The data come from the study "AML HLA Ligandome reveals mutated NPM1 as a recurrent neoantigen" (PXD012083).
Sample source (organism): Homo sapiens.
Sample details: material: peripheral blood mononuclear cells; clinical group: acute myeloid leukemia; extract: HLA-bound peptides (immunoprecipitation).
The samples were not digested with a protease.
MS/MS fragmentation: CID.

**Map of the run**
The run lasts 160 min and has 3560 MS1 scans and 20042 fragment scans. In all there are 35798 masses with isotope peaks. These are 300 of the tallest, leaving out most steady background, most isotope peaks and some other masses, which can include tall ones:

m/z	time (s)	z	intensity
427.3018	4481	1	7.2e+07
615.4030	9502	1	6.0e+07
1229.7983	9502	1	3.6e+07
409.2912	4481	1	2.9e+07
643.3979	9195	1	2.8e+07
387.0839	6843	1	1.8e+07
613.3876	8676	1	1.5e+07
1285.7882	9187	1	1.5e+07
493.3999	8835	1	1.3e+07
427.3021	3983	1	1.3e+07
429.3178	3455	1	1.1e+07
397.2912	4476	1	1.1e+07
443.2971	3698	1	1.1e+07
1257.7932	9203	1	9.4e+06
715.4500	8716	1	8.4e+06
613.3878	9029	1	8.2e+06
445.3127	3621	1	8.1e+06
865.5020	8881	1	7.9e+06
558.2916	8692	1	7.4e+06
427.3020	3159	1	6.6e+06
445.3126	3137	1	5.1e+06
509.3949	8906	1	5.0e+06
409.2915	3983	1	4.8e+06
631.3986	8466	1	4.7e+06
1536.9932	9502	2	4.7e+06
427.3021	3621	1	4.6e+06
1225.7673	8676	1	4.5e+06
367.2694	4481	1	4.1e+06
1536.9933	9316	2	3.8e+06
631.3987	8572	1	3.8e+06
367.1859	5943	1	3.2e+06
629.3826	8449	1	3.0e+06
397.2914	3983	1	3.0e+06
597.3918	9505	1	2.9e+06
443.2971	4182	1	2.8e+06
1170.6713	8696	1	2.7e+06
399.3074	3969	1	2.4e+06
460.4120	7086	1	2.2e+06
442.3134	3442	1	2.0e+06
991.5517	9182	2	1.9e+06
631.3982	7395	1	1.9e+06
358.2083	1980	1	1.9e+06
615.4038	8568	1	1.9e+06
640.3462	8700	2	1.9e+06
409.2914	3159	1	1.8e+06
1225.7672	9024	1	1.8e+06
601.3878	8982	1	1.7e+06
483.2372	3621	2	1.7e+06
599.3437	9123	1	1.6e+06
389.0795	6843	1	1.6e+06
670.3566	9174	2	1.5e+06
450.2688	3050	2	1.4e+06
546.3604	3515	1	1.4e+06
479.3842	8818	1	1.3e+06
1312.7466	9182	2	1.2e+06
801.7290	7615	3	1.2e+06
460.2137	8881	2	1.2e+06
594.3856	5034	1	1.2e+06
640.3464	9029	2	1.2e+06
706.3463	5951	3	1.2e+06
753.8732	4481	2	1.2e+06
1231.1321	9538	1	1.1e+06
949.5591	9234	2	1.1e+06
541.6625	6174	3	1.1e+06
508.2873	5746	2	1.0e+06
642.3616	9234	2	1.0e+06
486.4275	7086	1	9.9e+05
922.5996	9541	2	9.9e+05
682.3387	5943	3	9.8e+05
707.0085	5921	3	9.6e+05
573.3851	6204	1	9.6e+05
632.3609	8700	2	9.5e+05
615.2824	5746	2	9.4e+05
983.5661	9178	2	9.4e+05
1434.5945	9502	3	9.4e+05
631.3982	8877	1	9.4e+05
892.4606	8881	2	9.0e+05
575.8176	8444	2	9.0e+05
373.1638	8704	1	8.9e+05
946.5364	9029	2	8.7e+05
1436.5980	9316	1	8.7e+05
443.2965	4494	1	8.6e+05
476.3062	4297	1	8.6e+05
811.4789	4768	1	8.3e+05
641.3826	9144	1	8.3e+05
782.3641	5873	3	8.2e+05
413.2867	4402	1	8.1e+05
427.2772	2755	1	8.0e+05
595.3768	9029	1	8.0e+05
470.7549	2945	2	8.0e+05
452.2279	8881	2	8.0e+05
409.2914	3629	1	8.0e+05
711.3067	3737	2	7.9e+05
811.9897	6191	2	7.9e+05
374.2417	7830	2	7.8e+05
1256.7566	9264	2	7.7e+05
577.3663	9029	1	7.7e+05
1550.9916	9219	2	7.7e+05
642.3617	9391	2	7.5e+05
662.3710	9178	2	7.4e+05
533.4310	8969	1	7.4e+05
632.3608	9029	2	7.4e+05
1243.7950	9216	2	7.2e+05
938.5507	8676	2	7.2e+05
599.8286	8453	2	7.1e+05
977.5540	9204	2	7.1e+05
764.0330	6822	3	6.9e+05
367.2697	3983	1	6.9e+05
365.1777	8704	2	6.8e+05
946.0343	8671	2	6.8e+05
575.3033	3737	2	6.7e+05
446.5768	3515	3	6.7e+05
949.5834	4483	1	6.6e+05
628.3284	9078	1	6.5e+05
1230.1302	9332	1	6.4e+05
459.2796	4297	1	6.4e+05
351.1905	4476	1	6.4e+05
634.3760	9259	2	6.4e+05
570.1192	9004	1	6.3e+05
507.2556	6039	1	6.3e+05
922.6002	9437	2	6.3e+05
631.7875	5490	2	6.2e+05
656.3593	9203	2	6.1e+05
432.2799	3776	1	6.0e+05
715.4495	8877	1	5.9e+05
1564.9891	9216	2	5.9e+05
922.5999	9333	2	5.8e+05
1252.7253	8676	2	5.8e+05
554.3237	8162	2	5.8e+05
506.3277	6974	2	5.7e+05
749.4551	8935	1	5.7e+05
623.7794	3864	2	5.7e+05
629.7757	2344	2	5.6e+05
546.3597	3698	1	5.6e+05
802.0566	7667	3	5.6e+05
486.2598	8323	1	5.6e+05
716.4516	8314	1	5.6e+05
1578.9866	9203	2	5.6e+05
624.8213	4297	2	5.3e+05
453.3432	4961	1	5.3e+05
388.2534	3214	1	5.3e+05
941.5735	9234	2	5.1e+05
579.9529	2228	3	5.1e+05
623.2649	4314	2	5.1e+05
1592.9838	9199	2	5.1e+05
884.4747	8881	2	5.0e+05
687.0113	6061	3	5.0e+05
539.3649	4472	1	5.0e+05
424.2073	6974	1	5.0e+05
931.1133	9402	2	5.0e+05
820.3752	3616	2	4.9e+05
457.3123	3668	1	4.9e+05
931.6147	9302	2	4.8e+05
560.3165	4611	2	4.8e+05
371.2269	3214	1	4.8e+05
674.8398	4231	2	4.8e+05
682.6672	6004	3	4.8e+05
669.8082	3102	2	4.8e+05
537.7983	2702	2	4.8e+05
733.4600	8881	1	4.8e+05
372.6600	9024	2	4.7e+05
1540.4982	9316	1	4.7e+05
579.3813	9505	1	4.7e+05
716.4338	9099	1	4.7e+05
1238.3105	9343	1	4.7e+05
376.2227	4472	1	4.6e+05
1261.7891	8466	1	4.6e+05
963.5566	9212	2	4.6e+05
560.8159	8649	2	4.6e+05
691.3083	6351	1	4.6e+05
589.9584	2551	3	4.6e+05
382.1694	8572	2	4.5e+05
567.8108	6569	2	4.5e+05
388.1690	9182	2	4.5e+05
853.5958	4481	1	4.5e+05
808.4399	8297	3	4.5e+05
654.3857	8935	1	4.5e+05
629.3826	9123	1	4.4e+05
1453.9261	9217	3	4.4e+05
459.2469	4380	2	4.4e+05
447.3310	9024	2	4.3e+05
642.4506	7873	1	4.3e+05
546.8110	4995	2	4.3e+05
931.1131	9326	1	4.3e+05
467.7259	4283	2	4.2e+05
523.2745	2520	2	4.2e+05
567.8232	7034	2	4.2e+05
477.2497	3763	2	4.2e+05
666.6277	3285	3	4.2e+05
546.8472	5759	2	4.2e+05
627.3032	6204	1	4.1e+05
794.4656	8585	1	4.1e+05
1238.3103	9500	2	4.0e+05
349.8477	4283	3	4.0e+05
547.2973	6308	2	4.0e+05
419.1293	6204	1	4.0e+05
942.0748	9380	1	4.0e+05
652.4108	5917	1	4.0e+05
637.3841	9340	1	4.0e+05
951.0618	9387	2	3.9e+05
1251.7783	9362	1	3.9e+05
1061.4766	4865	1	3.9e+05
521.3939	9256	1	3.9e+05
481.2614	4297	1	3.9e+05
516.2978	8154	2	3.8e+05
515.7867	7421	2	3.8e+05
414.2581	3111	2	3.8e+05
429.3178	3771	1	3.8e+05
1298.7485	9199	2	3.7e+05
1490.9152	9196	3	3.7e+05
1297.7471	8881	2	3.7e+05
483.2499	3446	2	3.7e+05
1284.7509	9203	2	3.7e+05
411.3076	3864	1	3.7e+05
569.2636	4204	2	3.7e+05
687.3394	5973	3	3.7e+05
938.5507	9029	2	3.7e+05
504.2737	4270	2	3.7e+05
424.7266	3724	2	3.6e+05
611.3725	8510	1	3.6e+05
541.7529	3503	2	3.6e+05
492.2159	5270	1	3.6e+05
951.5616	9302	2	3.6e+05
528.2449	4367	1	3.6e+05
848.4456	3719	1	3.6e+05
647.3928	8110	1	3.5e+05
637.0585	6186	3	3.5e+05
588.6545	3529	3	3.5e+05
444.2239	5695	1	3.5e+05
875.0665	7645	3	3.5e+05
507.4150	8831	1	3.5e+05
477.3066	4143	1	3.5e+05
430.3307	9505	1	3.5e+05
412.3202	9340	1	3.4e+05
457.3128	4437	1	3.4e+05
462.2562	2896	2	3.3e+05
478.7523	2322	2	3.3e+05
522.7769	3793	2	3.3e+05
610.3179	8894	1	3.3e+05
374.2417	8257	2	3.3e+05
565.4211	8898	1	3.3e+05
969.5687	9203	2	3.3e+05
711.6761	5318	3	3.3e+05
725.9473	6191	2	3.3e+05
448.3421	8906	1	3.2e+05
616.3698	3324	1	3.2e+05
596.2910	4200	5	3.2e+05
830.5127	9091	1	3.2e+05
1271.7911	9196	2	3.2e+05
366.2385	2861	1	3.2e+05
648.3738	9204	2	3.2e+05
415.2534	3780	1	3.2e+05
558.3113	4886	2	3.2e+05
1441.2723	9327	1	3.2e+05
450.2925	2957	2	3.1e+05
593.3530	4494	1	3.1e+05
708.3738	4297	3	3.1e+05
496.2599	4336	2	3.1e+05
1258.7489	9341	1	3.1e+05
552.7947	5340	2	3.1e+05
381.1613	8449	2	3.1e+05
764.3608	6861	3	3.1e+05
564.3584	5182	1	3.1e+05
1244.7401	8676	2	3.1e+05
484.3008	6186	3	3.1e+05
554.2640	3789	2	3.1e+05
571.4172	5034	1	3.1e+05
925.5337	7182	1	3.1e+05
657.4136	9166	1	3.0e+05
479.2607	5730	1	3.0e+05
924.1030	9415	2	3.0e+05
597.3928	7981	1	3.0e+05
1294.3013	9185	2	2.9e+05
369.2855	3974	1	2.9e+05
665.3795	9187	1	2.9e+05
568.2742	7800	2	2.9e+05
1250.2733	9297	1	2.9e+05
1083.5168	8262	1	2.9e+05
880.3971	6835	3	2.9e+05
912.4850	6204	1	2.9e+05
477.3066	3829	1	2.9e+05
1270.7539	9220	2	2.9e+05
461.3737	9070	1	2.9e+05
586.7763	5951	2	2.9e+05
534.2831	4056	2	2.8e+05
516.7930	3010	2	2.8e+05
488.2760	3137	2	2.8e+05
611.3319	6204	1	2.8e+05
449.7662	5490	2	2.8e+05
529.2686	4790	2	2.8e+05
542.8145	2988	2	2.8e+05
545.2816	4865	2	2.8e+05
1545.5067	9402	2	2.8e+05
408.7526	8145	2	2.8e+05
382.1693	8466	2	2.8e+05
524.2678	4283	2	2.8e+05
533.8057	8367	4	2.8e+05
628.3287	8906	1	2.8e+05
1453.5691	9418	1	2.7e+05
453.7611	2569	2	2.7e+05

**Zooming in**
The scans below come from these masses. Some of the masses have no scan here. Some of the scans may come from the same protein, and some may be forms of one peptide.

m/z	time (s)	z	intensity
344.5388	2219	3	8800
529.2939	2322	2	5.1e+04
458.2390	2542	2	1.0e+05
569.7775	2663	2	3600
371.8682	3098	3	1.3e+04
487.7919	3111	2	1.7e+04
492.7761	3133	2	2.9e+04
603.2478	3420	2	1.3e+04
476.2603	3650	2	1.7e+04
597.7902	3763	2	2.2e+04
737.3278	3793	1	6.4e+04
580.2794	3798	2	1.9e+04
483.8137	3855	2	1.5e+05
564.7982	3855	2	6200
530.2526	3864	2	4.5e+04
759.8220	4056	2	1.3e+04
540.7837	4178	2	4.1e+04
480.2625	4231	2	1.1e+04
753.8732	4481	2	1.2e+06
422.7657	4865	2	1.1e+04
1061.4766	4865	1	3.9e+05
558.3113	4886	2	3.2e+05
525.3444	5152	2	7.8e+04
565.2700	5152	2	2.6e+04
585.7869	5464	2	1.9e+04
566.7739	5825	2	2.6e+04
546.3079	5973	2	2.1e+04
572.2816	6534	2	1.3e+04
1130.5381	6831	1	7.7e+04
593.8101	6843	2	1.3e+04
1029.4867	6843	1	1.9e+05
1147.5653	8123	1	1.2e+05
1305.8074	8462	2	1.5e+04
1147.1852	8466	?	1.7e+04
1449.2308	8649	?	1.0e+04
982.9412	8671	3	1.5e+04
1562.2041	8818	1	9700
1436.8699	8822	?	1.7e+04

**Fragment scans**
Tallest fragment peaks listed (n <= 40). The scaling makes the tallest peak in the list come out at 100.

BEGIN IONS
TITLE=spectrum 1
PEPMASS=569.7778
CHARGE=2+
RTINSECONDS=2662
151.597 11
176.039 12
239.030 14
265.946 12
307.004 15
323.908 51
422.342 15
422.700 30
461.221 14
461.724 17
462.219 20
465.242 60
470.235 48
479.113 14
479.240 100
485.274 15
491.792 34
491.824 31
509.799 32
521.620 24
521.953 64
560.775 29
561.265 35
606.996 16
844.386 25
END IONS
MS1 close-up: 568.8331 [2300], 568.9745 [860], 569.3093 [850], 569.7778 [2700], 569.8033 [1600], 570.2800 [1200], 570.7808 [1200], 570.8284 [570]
Proposed peptides: none found

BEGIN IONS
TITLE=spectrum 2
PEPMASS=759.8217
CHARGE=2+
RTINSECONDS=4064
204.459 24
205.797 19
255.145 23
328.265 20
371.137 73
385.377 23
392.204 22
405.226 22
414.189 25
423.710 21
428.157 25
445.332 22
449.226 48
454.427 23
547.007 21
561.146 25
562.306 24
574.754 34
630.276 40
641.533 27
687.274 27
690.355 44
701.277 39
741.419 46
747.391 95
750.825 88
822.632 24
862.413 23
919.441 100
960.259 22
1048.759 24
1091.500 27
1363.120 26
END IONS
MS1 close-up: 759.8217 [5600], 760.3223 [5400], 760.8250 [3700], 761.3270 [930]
Proposed peptides: no reliable match

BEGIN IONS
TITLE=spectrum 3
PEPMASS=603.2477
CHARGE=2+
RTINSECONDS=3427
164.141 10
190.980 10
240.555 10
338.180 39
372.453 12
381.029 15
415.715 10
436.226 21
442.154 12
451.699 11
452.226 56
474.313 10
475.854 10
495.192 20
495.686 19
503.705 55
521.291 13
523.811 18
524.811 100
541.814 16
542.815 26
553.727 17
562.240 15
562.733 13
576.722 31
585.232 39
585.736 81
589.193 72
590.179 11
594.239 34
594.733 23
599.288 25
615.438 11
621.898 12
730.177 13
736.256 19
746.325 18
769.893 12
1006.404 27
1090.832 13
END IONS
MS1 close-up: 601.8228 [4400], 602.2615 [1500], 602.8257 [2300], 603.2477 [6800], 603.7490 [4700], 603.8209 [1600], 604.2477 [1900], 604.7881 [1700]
Proposed peptides:
1. ETDNM[Oxidation]FNRY (prob. 0.99)
What each peak is: 338.180 is y2, 442.154 is b4-H2O, 452.226 is y3, 503.705 is b8-H2O++, 589.193 is b5-H2O, 590.179 is b5-NH3, 594.239 is precursor-H2O++, 594.733 is precursor-NH3++, 599.288 is y4, 736.256 is b6-H2O, 746.325 is y5, 1006.404 is b8-H2O

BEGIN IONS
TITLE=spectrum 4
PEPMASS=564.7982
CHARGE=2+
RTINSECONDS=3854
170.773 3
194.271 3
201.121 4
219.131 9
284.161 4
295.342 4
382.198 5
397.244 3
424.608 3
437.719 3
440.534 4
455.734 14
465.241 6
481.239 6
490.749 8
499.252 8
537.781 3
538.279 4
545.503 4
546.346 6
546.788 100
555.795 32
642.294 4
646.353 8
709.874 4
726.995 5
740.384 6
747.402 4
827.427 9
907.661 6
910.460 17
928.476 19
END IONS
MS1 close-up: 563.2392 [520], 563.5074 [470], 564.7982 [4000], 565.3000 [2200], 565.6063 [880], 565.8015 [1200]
Proposed peptides:
1. VTTSTRTYSL (prob. 0.99)
What each peak is: 201.121 is b2, 219.131 is y2, 284.161 is b3-H2O, 382.198 is y3, 455.734 is b8++, 465.241 is y4-H2O, 499.252 is b9++, 555.795 is precursor-H2O++, 646.353 is b6, 747.402 is b7, 827.427 is y7, 910.460 is b8, 928.476 is y8

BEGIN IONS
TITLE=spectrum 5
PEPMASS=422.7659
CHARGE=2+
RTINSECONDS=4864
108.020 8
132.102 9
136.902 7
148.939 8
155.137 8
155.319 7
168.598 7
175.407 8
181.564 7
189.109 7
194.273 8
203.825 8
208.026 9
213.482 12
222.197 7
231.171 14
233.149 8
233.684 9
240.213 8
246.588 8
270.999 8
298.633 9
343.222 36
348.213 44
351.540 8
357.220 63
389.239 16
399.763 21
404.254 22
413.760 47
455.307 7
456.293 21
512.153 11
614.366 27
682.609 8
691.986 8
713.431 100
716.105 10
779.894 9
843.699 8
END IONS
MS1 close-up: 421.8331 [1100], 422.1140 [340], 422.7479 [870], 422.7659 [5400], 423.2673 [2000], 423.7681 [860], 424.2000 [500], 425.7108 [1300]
Proposed peptides:
1. SRLVGTVL (prob. 0.90)
What each peak is: 132.102 is y1, 231.171 is y2, 348.213 is b7-H2O++, 357.220 is b3, 389.239 is y4, 413.760 is precursor-H2O++, 456.293 is b4, 614.366 is b6, 713.431 is b7

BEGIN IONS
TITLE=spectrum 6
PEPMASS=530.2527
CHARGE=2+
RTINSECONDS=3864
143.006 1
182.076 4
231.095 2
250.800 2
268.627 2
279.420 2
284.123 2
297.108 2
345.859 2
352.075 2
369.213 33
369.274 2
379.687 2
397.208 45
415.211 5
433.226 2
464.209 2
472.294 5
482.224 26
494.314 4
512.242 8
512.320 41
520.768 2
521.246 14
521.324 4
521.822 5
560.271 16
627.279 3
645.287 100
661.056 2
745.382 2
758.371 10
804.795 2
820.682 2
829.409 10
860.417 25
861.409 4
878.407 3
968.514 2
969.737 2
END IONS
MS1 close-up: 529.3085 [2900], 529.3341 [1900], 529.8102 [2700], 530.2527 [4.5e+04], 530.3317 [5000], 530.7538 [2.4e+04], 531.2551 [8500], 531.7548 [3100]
Proposed peptides:
1. ETAIYKGDY (prob. 0.99)
What each peak is: 231.095 is b2, 284.123 is b3-H2O, 297.108 is y2, 379.687 is y6++, 397.208 is b4-H2O, 464.209 is y4-H2O, 482.224 is y4, 521.246 is precursor-H2O++, 560.271 is b5-H2O, 627.279 is y5-H2O, 645.287 is y5, 745.382 is b7-H2O, 758.371 is y6, 829.409 is y7, 860.417 is b8-H2O

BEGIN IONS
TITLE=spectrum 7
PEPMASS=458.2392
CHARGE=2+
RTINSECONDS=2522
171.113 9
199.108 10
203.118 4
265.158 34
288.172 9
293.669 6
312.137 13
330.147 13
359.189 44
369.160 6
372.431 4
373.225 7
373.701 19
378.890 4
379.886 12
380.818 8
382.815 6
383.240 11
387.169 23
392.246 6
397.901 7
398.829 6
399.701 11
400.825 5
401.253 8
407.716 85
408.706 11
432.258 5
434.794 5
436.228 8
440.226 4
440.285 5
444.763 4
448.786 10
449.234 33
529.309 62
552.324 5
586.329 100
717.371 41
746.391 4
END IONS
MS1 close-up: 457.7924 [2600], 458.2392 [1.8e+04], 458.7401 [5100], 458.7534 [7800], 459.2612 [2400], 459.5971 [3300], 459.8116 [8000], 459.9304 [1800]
Proposed peptides:
1. TPMGPGRTV (prob. 0.99)
What each peak is: 171.113 is a2, 199.108 is b2, 265.158 is y5++, 293.669 is y6++, 312.137 is b3-H2O, 330.147 is b3, 359.189 is y7++, 369.160 is b4-H2O, 387.169 is b4, 399.701 is b8++, 407.716 is y8++, 432.258 is y4, 449.234 is precursor-H2O++, 529.309 is y5, 586.329 is y6, 717.371 is y7

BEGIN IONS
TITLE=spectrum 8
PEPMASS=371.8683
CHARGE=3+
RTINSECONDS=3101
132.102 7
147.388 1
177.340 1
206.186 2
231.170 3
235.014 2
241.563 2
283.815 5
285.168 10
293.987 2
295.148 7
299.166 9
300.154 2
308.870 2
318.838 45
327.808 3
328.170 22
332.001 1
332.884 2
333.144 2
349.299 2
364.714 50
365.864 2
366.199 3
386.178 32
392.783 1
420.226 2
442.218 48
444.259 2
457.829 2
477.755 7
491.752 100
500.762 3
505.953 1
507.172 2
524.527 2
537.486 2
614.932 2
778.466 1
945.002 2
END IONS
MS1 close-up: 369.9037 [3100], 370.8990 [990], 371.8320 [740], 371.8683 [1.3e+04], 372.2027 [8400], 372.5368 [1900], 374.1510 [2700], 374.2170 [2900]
Proposed peptides:
1. NRDGRHFVL (prob. 0.99)
What each peak is: 132.102 is y1, 231.170 is y2, 300.154 is b5++, 364.714 is y6++, 365.864 is precursor-H2O+++, 366.199 is precursor-H2O+++ iso1, 386.178 is b3, 442.218 is b7++, 491.752 is b8++

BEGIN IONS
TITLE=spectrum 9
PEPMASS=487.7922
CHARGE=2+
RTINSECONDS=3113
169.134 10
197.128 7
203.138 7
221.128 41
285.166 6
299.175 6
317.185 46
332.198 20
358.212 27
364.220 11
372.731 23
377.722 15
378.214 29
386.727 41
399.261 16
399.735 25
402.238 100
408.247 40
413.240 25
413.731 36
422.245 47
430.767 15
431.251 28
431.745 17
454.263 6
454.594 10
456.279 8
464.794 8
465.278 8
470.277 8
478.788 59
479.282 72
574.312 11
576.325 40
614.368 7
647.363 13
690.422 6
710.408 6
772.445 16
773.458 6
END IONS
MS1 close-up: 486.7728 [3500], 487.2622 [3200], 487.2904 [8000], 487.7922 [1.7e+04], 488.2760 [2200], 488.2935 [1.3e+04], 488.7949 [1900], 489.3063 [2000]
Proposed peptides:
1. QRYKPVAL (prob. 0.95)
What each peak is: 169.134 is PV-CO internal, 197.128 is PV internal, 203.138 is y2, 285.166 is b2, 377.722 is b6-H2O++, 378.214 is b6-NH3++, 386.727 is b6++, 399.261 is y4, 413.240 is b7-H2O++, 413.731 is b7-NH3++, 422.245 is b7++, 478.788 is precursor-H2O++, 479.282 is precursor-NH3++, 576.325 is b4, 690.422 is y6, 772.445 is b6

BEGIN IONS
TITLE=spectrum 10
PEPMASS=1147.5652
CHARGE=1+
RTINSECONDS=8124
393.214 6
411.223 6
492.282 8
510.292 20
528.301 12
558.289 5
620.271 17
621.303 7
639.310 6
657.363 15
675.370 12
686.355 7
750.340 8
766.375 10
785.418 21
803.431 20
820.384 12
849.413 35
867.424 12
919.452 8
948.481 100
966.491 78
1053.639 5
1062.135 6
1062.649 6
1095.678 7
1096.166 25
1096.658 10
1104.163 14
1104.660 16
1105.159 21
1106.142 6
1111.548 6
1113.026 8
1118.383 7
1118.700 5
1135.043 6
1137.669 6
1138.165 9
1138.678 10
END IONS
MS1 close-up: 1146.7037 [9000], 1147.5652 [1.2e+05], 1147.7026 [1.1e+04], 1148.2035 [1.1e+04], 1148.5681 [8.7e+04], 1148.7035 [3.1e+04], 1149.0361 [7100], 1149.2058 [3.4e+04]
Proposed peptides:
1. EVVTVFQYY (prob. 0.99)
What each peak is: 411.223 is b4-H2O, 510.292 is b5-H2O, 528.301 is b5, 620.271 is y4, 657.363 is b6-H2O, 675.370 is b6, 785.418 is b7-H2O, 803.431 is b7, 820.384 is y6, 919.452 is y7, 948.481 is b8-H2O, 966.491 is b8

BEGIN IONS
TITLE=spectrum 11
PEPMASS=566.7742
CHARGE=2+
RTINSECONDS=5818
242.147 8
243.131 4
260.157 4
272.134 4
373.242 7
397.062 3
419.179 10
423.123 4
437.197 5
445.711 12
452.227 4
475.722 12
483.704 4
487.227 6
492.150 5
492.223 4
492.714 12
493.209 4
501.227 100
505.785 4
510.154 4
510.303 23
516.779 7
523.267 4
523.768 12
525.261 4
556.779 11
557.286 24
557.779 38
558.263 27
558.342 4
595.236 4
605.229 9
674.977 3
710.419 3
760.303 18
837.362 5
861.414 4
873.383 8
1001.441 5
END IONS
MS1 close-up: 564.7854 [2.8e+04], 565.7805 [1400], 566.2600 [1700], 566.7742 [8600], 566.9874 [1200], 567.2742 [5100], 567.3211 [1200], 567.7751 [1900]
Proposed peptides:
1. DREMNNLQL (prob. 0.98)
What each peak is: 242.147 is y2-H2O, 243.131 is y2-NH3, 260.157 is y2, 272.134 is b2, 373.242 is y3, 437.197 is b7++, 492.223 is b8-H2O++, 492.714 is b8-NH3++, 501.227 is b8++, 558.263 is precursor-NH3++, 760.303 is b6, 861.414 is y7, 873.383 is b7, 1001.441 is b8

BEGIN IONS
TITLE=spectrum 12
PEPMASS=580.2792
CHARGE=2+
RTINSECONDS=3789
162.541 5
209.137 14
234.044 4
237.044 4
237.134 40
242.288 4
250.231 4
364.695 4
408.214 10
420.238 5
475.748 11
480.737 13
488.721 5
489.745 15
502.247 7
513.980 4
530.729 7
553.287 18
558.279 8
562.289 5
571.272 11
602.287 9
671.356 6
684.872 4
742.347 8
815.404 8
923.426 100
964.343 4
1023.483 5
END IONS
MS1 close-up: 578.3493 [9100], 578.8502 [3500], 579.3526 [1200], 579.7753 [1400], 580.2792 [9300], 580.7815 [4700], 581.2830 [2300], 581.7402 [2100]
Proposed peptides:
1. HVPSHLGSYY (prob. 0.99)
What each peak is: 209.137 is a2, 237.134 is b2, 364.695 is b7++, 408.214 is b8++, 480.737 is b9-H2O++, 489.745 is b9++, 558.279 is b5, 571.272 is precursor-H2O++, 602.287 is y5, 671.356 is b6, 815.404 is b8, 923.426 is y8

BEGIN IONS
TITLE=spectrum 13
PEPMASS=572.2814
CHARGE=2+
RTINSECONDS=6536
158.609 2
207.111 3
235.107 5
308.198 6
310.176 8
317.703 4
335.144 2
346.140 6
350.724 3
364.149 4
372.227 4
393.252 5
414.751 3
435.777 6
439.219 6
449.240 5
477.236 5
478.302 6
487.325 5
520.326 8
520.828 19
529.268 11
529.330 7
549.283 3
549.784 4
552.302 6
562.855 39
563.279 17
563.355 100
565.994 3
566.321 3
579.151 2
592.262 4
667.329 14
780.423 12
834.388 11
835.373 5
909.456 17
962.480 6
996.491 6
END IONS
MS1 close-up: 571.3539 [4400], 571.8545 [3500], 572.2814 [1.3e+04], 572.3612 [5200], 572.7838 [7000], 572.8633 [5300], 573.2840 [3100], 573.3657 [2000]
Proposed peptides:
1. FSEIDLEKY (prob. 0.99)
What each peak is: 207.111 is a2, 235.107 is b2, 310.176 is y2, 346.140 is b3-H2O, 364.149 is b3, 439.219 is y3, 449.240 is a4, 477.236 is b4, 552.302 is y4, 563.279 is precursor-H2O++, 592.262 is b5, 667.329 is y5, 780.423 is y6, 834.388 is b7, 909.456 is y7, 962.480 is b8, 996.491 is y8

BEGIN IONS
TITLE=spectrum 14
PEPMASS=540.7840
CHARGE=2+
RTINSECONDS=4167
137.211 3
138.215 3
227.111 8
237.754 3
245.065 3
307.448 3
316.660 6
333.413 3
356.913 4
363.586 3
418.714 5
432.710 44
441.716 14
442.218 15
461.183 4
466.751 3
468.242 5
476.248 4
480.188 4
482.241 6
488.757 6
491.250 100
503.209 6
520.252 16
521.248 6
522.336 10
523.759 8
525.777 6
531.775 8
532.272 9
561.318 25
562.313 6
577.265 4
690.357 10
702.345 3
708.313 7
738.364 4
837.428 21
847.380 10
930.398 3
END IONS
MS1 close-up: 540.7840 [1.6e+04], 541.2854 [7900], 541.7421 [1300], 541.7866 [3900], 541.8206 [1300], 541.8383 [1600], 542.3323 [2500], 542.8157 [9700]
Proposed peptides:
1. SRFEGMRVV (prob. 0.99)
What each peak is: 227.111 is b2-NH3, 432.710 is b7++, 482.241 is b8++, 488.757 is y8-NH3++, 520.252 is b4, 531.775 is precursor-H2O++, 532.272 is precursor-NH3++, 561.318 is y5, 577.265 is b5, 690.357 is y6, 708.313 is b6, 837.428 is y7, 847.380 is b7-NH3

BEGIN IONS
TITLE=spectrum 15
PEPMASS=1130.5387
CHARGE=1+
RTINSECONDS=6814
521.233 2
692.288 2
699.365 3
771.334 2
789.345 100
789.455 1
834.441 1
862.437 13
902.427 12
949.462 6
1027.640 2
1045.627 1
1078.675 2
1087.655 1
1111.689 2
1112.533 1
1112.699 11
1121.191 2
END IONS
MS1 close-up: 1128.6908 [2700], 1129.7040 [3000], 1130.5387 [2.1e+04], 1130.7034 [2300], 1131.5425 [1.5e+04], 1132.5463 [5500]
Proposed peptides:
1. EVIPPYYSY (prob. 0.99)
What each peak is: 521.233 is PPYY internal, 692.288 is y5, 699.365 is b6, 771.334 is y6-H2O, 789.345 is y6, 834.441 is a7, 862.437 is b7, 902.427 is y7, 949.462 is b8, 1112.533 is precursor-H2O

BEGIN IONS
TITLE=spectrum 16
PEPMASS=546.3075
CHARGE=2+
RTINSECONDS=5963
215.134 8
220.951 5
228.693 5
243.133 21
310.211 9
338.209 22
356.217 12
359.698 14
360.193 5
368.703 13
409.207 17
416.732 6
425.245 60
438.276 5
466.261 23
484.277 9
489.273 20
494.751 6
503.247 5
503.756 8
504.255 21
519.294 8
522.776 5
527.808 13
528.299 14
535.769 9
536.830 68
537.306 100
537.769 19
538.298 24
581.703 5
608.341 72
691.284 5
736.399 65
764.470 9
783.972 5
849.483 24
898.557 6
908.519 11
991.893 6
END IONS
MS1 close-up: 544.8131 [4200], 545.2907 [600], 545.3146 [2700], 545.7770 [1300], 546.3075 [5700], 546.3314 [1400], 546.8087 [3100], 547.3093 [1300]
Proposed peptides:
1. ELIQAKVGSF (prob. 0.99)
What each peak is: 243.133 is b2, 338.209 is b3-H2O, 356.217 is b3, 359.698 is y7-H2O++, 360.193 is y7-NH3++, 368.703 is y7++, 409.207 is y4, 416.732 is y8-NH3++, 425.245 is y8++, 484.277 is b4, 519.294 is y5-H2O, 537.306 is y5, 608.341 is y6, 736.399 is y7, 764.470 is b7-H2O, 849.483 is y8, 908.519 is b9-H2O

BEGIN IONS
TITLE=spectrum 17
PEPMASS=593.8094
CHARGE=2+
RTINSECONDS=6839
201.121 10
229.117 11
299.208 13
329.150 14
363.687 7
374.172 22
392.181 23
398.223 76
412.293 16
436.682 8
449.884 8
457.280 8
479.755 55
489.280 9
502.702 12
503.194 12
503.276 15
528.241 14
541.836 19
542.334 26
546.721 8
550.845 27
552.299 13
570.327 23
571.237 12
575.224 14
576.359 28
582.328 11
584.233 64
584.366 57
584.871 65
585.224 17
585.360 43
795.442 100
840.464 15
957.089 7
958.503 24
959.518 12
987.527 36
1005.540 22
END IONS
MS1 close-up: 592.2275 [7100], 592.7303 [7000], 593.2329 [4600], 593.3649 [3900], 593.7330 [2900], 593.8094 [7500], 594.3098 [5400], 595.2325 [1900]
Proposed peptides:
1. EVYPGAKLFY (prob. 0.99)
What each peak is: 201.121 is a2, 229.117 is b2, 329.150 is y2, 374.172 is b3-H2O, 392.181 is b3, 398.223 is y7++, 479.755 is y8++, 503.276 is b9++, 528.241 is b5-H2O, 570.327 is y4, 795.442 is y7, 840.464 is b8-H2O, 958.503 is y8, 987.527 is b9-H2O, 1005.540 is b9

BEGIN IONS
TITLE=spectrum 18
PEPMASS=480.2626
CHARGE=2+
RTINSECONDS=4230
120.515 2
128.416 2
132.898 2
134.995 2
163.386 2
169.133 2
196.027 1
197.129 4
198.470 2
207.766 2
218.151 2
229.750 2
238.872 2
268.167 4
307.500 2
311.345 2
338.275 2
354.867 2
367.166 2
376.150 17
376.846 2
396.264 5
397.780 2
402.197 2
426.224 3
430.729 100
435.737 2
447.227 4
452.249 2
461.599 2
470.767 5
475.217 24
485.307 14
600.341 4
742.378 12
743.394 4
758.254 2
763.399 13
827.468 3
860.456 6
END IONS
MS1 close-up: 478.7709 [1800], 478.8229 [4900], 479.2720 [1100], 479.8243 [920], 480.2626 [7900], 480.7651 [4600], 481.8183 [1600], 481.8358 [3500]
Proposed peptides:
1. VPYDPGLKA (prob. 0.99)
What each peak is: 169.133 is a2, 197.129 is b2, 218.151 is y2, 268.167 is PGL internal, 376.150 is PYD internal, 396.264 is PGLK internal, 430.729 is y8++, 435.737 is b8++, 447.227 is a4, 475.217 is b4, 485.307 is y5, 600.341 is y6, 742.378 is b7, 763.399 is y7, 860.456 is y8

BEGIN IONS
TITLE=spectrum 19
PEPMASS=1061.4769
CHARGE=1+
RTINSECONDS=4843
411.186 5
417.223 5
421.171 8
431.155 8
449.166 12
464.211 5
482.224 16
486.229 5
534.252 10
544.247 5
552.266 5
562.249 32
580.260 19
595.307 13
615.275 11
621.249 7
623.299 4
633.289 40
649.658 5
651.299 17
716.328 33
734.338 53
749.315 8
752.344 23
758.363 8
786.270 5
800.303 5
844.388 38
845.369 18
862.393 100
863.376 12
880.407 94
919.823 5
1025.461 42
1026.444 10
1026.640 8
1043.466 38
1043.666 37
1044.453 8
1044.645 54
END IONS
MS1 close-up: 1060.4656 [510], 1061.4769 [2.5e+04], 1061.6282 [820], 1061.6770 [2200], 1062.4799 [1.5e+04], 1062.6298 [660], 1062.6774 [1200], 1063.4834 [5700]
Proposed peptides:
1. ESSYIATQY (prob. 0.99)
What each peak is: 411.186 is y3, 449.166 is b4-H2O, 464.211 is y4-H2O, 482.224 is y4, 552.266 is a5, 562.249 is b5-H2O, 580.260 is b5, 595.307 is y5, 623.299 is a6, 633.289 is b6-H2O, 651.299 is b6, 734.338 is b7-H2O, 752.344 is b7, 758.363 is y6, 862.393 is b8-H2O, 863.376 is b8-NH3, 880.407 is b8, 1043.466 is precursor-H2O, 1044.453 is precursor-NH3

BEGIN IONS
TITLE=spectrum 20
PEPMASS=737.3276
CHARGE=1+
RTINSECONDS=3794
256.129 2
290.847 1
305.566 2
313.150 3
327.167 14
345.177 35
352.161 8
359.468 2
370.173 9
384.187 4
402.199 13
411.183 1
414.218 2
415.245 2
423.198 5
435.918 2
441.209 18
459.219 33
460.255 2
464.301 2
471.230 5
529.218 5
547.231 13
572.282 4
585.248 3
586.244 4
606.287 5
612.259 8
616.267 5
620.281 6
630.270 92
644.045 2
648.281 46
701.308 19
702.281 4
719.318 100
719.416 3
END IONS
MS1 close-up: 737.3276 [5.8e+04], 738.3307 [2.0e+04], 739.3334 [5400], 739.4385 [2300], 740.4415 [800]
Proposed peptides:
1. MFGGPGTA (prob. 0.99)
What each peak is: 256.129 is PGT internal, 313.150 is GPGT internal, 327.167 is y4-H2O, 345.177 is y4, 384.187 is y5-H2O, 402.199 is y5, 441.209 is y6-H2O, 459.219 is y6, 529.218 is b6-H2O, 547.231 is b6, 606.287 is y7, 620.281 is a7, 630.270 is b7-H2O, 648.281 is b7, 719.318 is precursor-H2O

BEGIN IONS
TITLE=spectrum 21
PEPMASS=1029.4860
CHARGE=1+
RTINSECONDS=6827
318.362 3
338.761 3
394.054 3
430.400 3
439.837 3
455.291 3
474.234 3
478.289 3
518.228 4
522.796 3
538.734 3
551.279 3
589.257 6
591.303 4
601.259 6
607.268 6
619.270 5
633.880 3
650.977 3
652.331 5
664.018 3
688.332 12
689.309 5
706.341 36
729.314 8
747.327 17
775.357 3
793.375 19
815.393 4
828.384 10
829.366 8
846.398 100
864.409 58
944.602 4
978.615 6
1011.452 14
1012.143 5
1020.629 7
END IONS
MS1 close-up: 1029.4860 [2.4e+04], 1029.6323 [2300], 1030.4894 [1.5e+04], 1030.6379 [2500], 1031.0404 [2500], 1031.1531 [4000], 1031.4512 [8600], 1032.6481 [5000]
Proposed peptides:
1. DVYTQVSAF (prob. 0.99)
What each peak is: 551.279 is y5, 589.257 is b5-H2O, 607.268 is b5, 652.331 is y6, 688.332 is b6-H2O, 689.309 is b6-NH3, 706.341 is b6, 775.357 is b7-H2O, 793.375 is b7, 815.393 is y7, 846.398 is b8-H2O, 864.409 is b8

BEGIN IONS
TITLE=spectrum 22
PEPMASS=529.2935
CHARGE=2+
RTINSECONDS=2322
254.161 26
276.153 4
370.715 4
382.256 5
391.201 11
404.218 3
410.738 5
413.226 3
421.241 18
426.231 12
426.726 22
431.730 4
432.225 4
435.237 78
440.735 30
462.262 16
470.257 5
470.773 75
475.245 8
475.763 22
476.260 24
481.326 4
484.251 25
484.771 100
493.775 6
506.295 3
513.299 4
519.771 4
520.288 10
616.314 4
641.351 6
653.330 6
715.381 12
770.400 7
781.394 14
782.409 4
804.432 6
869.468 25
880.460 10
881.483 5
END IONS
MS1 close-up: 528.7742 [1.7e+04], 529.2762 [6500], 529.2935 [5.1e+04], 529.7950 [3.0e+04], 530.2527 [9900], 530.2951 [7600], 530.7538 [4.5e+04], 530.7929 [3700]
Proposed peptides:
1. RPKMQEVVA (prob. 0.99)
What each peak is: 254.161 is b2, 382.256 is b3, 426.231 is b7-H2O++, 426.726 is b7-NH3++, 435.237 is b7++, 475.763 is b8-H2O++, 476.260 is b8-NH3++, 484.771 is b8++, 513.299 is b4, 520.288 is precursor-H2O++, 641.351 is b5, 770.400 is b6, 804.432 is y7, 869.468 is b7

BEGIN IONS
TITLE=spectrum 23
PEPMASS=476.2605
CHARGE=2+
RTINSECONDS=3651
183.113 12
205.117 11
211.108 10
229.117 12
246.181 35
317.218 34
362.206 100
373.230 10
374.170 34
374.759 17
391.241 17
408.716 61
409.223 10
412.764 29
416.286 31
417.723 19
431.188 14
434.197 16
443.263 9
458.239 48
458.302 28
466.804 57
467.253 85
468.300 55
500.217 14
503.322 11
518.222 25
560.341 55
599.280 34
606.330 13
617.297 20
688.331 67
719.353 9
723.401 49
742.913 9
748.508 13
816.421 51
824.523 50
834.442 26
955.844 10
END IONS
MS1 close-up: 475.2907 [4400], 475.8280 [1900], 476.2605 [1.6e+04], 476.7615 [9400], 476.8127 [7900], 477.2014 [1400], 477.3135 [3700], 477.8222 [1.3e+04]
Proposed peptides:
1. EVYGSVAKV (prob. 0.99)
What each peak is: 211.108 is b2-H2O, 229.117 is b2, 246.181 is y2, 317.218 is y3, 362.206 is y7++, 374.170 is b3-H2O, 408.716 is b8-H2O++, 416.286 is y4, 417.723 is b8++, 431.188 is b4-H2O, 467.253 is precursor-H2O++, 503.322 is y5, 518.222 is b5-H2O, 560.341 is y6, 617.297 is b6-H2O, 688.331 is b7-H2O, 723.401 is y7, 816.421 is b8-H2O, 834.442 is b8

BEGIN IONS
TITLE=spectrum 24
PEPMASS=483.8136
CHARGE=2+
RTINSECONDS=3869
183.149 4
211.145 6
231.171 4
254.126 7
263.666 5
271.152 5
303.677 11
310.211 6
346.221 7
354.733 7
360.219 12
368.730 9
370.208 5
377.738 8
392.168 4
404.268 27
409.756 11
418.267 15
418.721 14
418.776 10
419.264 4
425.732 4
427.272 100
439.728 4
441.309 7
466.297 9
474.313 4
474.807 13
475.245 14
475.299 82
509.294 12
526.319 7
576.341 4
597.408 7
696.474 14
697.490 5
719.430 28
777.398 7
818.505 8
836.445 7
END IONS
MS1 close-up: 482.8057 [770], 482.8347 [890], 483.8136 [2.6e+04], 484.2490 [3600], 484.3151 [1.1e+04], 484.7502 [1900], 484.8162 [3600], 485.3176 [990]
Proposed peptides:
1. NRVRPLVL (prob. 0.99)
What each peak is: 183.149 is PL-CO internal, 211.145 is PL internal, 231.171 is y2, 254.126 is b2-NH3, 263.666 is b4++, 271.152 is b2, 303.677 is b5-NH3++, 310.211 is PLV internal, 360.219 is b6-NH3++, 368.730 is b6++, 409.756 is b7-NH3++, 418.267 is b7++, 441.309 is y4, 474.807 is precursor-H2O++, 475.299 is precursor-NH3++, 509.294 is b4-NH3, 526.319 is b4, 597.408 is y5, 696.474 is y6, 719.430 is b6-NH3, 818.505 is b7-NH3

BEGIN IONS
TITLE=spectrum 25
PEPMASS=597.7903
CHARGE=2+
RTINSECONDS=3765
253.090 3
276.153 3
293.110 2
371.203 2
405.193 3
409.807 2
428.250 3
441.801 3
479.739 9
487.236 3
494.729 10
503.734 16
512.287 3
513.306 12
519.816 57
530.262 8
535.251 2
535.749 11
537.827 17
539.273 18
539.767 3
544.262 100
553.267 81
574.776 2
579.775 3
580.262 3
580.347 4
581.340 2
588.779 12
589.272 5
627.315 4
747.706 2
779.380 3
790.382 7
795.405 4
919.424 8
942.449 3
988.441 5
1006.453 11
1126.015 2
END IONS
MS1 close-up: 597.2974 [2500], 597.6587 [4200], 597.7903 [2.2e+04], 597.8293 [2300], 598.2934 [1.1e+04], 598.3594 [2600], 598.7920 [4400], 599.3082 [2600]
Proposed peptides:
1. DVRQQYESVA (prob. 0.99)
What each peak is: 276.153 is y3, 293.110 is YE internal, 371.203 is b3, 405.193 is y4, 494.729 is b8-H2O++, 503.734 is b8++, 544.262 is b9-H2O++, 553.267 is b9++, 588.779 is precursor-H2O++, 589.272 is precursor-NH3++, 627.315 is b5, 790.382 is b6, 919.424 is b7, 988.441 is b8-H2O, 1006.453 is b8

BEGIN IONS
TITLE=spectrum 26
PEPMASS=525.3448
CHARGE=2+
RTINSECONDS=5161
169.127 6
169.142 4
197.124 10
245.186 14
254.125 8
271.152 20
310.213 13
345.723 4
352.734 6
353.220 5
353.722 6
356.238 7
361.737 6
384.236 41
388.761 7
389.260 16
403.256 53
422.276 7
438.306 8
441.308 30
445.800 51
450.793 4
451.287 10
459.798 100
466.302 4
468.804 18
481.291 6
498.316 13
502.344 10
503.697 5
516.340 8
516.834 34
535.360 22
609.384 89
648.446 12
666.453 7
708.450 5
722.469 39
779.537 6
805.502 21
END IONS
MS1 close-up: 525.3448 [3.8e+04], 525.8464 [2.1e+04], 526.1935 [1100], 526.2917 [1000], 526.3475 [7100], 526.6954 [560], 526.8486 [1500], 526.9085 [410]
Proposed peptides:
1. NRLPKPVLL (prob. 0.99)
What each peak is: 245.186 is y2, 254.125 is b2-NH3, 271.152 is b2, 310.213 is PVL internal, 353.722 is b6++, 356.238 is a3, 384.236 is b3, 403.256 is b7++, 422.276 is PKPV internal, 438.306 is KPVL internal, 441.308 is y4, 450.793 is b8-H2O++, 451.287 is b8-NH3++, 459.798 is b8++, 481.291 is b4, 516.340 is precursor-H2O++, 516.834 is precursor-NH3++, 535.360 is PKPVL internal, 609.384 is b5, 666.453 is y6, 779.537 is y7, 805.502 is b7

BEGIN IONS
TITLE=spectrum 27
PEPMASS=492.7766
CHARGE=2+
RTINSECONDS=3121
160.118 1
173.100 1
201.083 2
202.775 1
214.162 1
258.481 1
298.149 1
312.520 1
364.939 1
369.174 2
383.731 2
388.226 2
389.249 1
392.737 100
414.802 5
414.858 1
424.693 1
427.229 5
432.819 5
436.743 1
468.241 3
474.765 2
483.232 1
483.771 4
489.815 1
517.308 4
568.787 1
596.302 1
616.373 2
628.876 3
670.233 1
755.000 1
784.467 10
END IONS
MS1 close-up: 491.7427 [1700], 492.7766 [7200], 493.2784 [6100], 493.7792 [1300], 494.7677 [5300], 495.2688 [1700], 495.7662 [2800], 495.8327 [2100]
Proposed peptides:
1. AEPAVQRTL (prob. 0.99)
What each peak is: 201.083 is b2, 369.174 is b4, 383.731 is y7-H2O++, 389.249 is y3, 392.737 is y7++, 427.229 is b8++, 468.241 is b5, 483.771 is precursor-H2O++, 517.308 is y4, 596.302 is b6, 616.373 is y5, 784.467 is y7

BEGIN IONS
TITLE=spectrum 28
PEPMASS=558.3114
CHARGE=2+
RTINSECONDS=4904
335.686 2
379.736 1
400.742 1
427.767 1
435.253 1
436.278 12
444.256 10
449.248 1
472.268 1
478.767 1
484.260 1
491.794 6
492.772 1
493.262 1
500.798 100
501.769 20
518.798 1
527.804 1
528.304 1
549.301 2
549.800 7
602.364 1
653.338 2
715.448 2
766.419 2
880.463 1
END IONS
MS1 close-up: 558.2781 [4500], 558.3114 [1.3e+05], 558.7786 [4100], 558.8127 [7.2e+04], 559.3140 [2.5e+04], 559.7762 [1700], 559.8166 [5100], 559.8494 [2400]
Proposed peptides:
1. DERLRINSL (prob. 0.99)
What each peak is: 335.686 is b5++, 427.767 is y7-NH3++, 436.278 is y7++, 449.248 is b7++, 491.794 is y8-H2O++, 500.798 is y8++, 549.800 is precursor-NH3++, 602.364 is y5, 653.338 is b5-NH3, 715.448 is y6, 766.419 is b6-NH3, 880.463 is b7-NH3

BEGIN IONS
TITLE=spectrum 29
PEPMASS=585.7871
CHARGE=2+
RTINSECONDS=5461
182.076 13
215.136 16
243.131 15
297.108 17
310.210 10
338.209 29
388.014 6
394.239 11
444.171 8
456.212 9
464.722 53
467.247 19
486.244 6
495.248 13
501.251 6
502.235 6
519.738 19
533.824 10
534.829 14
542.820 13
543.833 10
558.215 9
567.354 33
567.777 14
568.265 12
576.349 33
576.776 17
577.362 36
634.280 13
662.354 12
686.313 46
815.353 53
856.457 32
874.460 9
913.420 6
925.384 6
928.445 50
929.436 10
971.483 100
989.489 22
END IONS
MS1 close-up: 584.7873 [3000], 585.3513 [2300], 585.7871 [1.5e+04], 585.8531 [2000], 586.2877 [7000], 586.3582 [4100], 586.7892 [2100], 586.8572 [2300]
Proposed peptides:
1. EIIEKNFDY (prob. 0.99)
What each peak is: 215.136 is a2, 243.131 is b2, 297.108 is y2, 338.209 is b3-H2O, 444.171 is y3, 456.212 is y7-NH3++, 464.722 is y7++, 467.247 is b4-H2O, 486.244 is b8-H2O++, 495.248 is b8++, 558.215 is y4, 576.776 is precursor-H2O++, 686.313 is y5, 815.353 is y6, 856.457 is b7-H2O, 874.460 is b7, 928.445 is y7, 971.483 is b8-H2O, 989.489 is b8

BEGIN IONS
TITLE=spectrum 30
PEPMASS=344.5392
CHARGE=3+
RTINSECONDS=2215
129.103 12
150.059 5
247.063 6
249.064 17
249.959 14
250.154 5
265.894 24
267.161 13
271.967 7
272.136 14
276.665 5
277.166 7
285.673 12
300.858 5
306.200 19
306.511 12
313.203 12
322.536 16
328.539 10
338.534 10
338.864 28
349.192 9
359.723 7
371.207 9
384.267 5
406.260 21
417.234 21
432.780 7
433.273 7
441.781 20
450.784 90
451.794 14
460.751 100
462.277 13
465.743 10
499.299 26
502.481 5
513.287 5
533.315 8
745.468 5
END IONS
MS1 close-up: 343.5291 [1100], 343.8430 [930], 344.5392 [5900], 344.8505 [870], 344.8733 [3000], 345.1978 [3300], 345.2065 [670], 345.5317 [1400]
Proposed peptides:
1. DRVKALKAM (prob. 0.99)
What each peak is: 150.059 is y1, 250.154 is b4++, 267.161 is y5++, 272.136 is b2, 276.665 is b5-H2O++, 285.673 is b5++, 306.200 is y8+++, 338.534 is precursor-H2O+++, 338.864 is precursor-NH3+++, 349.192 is y3, 371.207 is b3, 406.260 is b7++, 432.780 is b8-H2O++, 433.273 is b8-NH3++, 441.781 is b8++, 462.277 is y4, 499.299 is b4, 533.315 is y5

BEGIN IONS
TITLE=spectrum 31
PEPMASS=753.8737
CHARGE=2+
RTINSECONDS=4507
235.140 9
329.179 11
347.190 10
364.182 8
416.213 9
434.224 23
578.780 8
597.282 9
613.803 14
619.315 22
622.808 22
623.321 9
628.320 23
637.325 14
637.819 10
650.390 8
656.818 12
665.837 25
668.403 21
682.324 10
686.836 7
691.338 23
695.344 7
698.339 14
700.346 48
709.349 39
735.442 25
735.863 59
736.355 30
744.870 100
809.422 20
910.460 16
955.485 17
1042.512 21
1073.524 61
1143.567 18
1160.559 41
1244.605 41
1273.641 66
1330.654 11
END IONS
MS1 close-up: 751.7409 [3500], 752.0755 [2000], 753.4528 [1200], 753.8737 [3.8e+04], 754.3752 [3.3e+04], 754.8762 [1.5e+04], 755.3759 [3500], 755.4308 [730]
Proposed peptides:
1. YVTTSTRTYSLGSA (prob. 0.99)
What each peak is: 235.140 is a2, 329.179 is y4-H2O, 347.190 is y4, 364.182 is b3, 416.213 is y5-H2O, 434.224 is y5, 597.282 is y6, 613.803 is y12-H2O++, 622.808 is y12++, 628.320 is b11-H2O++, 637.325 is b11++, 656.818 is b12-H2O++, 665.837 is b12++, 698.339 is y7, 700.346 is b13-H2O++, 709.349 is b13++, 744.870 is precursor-H2O++, 809.422 is b7, 910.460 is b8, 955.485 is y9, 1042.512 is y10, 1073.524 is b9, 1143.567 is y11, 1160.559 is b10, 1244.605 is y12, 1273.641 is b11, 1330.654 is b12

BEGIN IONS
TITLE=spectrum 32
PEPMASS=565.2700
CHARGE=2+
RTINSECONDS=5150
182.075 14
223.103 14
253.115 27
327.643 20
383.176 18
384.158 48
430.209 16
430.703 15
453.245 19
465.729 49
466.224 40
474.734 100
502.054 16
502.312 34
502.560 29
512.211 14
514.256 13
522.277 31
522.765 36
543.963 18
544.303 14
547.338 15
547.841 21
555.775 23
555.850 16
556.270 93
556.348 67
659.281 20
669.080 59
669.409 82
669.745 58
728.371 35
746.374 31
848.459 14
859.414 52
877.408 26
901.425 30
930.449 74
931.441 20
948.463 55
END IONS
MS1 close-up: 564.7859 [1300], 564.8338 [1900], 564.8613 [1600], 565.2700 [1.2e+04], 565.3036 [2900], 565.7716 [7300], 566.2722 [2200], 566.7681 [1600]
Proposed peptides:
1. EVNKFQMAY (prob. 0.99)
What each peak is: 253.115 is y2, 384.158 is y3, 430.209 is b7-H2O++, 430.703 is b7-NH3++, 453.245 is b4-H2O, 465.729 is b8-H2O++, 466.224 is b8-NH3++, 474.734 is b8++, 512.211 is y4, 556.270 is precursor-H2O++, 659.281 is y5, 728.371 is b6-H2O, 746.374 is b6, 859.414 is b7-H2O, 877.408 is b7, 901.425 is y7, 930.449 is b8-H2O, 931.441 is b8-NH3, 948.463 is b8

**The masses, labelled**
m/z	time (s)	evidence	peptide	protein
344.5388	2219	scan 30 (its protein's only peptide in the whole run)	DRVKALKAM	UBTF (rests on one peptide)
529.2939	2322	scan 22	RPKMQEVVA	DDB1
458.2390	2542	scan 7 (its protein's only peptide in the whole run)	TPMGPGRTV	LGALS8 (rests on one peptide)
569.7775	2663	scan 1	unknown	-
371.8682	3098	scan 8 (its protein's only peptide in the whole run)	NRDGRHFVL	PLCG2 (rests on one peptide)
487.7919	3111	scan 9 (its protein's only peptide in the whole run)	QRYKPVAL	ELAC1 (rests on one peptide)
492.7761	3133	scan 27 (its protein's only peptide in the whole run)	AEPAVQRTL	CD99 (rests on one peptide)
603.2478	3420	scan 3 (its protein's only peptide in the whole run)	ETDNM[Oxidation]FNRY	MANBA (rests on one peptide)
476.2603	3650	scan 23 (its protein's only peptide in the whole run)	EVYGSVAKV	POLE (rests on one peptide)
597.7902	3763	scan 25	DVRQQYESVA	VIM
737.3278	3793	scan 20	MFGGPGTA	VIM
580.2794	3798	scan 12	HVPSHLGSYY	FLI1
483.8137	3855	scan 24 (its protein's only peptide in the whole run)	NRVRPLVL	TENT2 (rests on one peptide)
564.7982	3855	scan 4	VTTSTRTYSL	VIM
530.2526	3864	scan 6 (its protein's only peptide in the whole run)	ETAIYKGDY	HERC3 (rests on one peptide)
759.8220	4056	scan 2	unknown	-
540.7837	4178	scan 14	SRFEGMRVV	SCN5A (or a close relative)
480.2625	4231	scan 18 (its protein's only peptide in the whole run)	VPYDPGLKA	PIK3CG (rests on one peptide)
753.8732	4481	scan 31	YVTTSTRTYSLGSA	VIM
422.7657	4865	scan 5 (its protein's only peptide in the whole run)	SRLVGTVL	UBR4 (rests on one peptide)
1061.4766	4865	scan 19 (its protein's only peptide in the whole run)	ESSYIATQY	LBR (rests on one peptide)
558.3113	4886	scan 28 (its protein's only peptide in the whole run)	DERLRINSL	MRPS14 (rests on one peptide)
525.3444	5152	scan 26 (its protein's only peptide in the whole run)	NRLPKPVLL	MMS19 (rests on one peptide)
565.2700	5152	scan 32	EVNKFQMAY	SRP14
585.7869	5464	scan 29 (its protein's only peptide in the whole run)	EIIEKNFDY	TMEM126B (rests on one peptide)
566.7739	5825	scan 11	DREMNNLQL	SCN5A
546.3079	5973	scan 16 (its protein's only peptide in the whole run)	ELIQAKVGSF	CASP2 (rests on one peptide)
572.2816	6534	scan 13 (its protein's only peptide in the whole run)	FSEIDLEKY	DHFR2 (rests on one peptide)
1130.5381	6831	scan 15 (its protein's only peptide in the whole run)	EVIPPYYSY	TDP2 (rests on one peptide)
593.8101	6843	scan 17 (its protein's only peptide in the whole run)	EVYPGAKLFY	BMS1 (rests on one peptide)
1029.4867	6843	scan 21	DVYTQVSAF	PRSS57
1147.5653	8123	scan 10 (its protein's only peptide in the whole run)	EVVTVFQYY	RIPOR2 (rests on one peptide)
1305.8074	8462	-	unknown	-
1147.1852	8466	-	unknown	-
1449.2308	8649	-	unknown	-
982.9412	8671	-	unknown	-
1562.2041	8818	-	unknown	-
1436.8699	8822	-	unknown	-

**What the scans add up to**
- Scans 4, 20, 25 and 31: 4 peptides of Vimentin (VIM, P08670). These scans cover residues 14-21, 30-43 and 271-280 of its 466 residues.
- Scans 11 and 14: 2 peptides of Sodium channel protein type 5 subunit alpha (SCN5A, Q14524). These scans cover residues 953-961 and 1315-1323 of its 2016 residues. 1 of the peptides could also come from a close relative.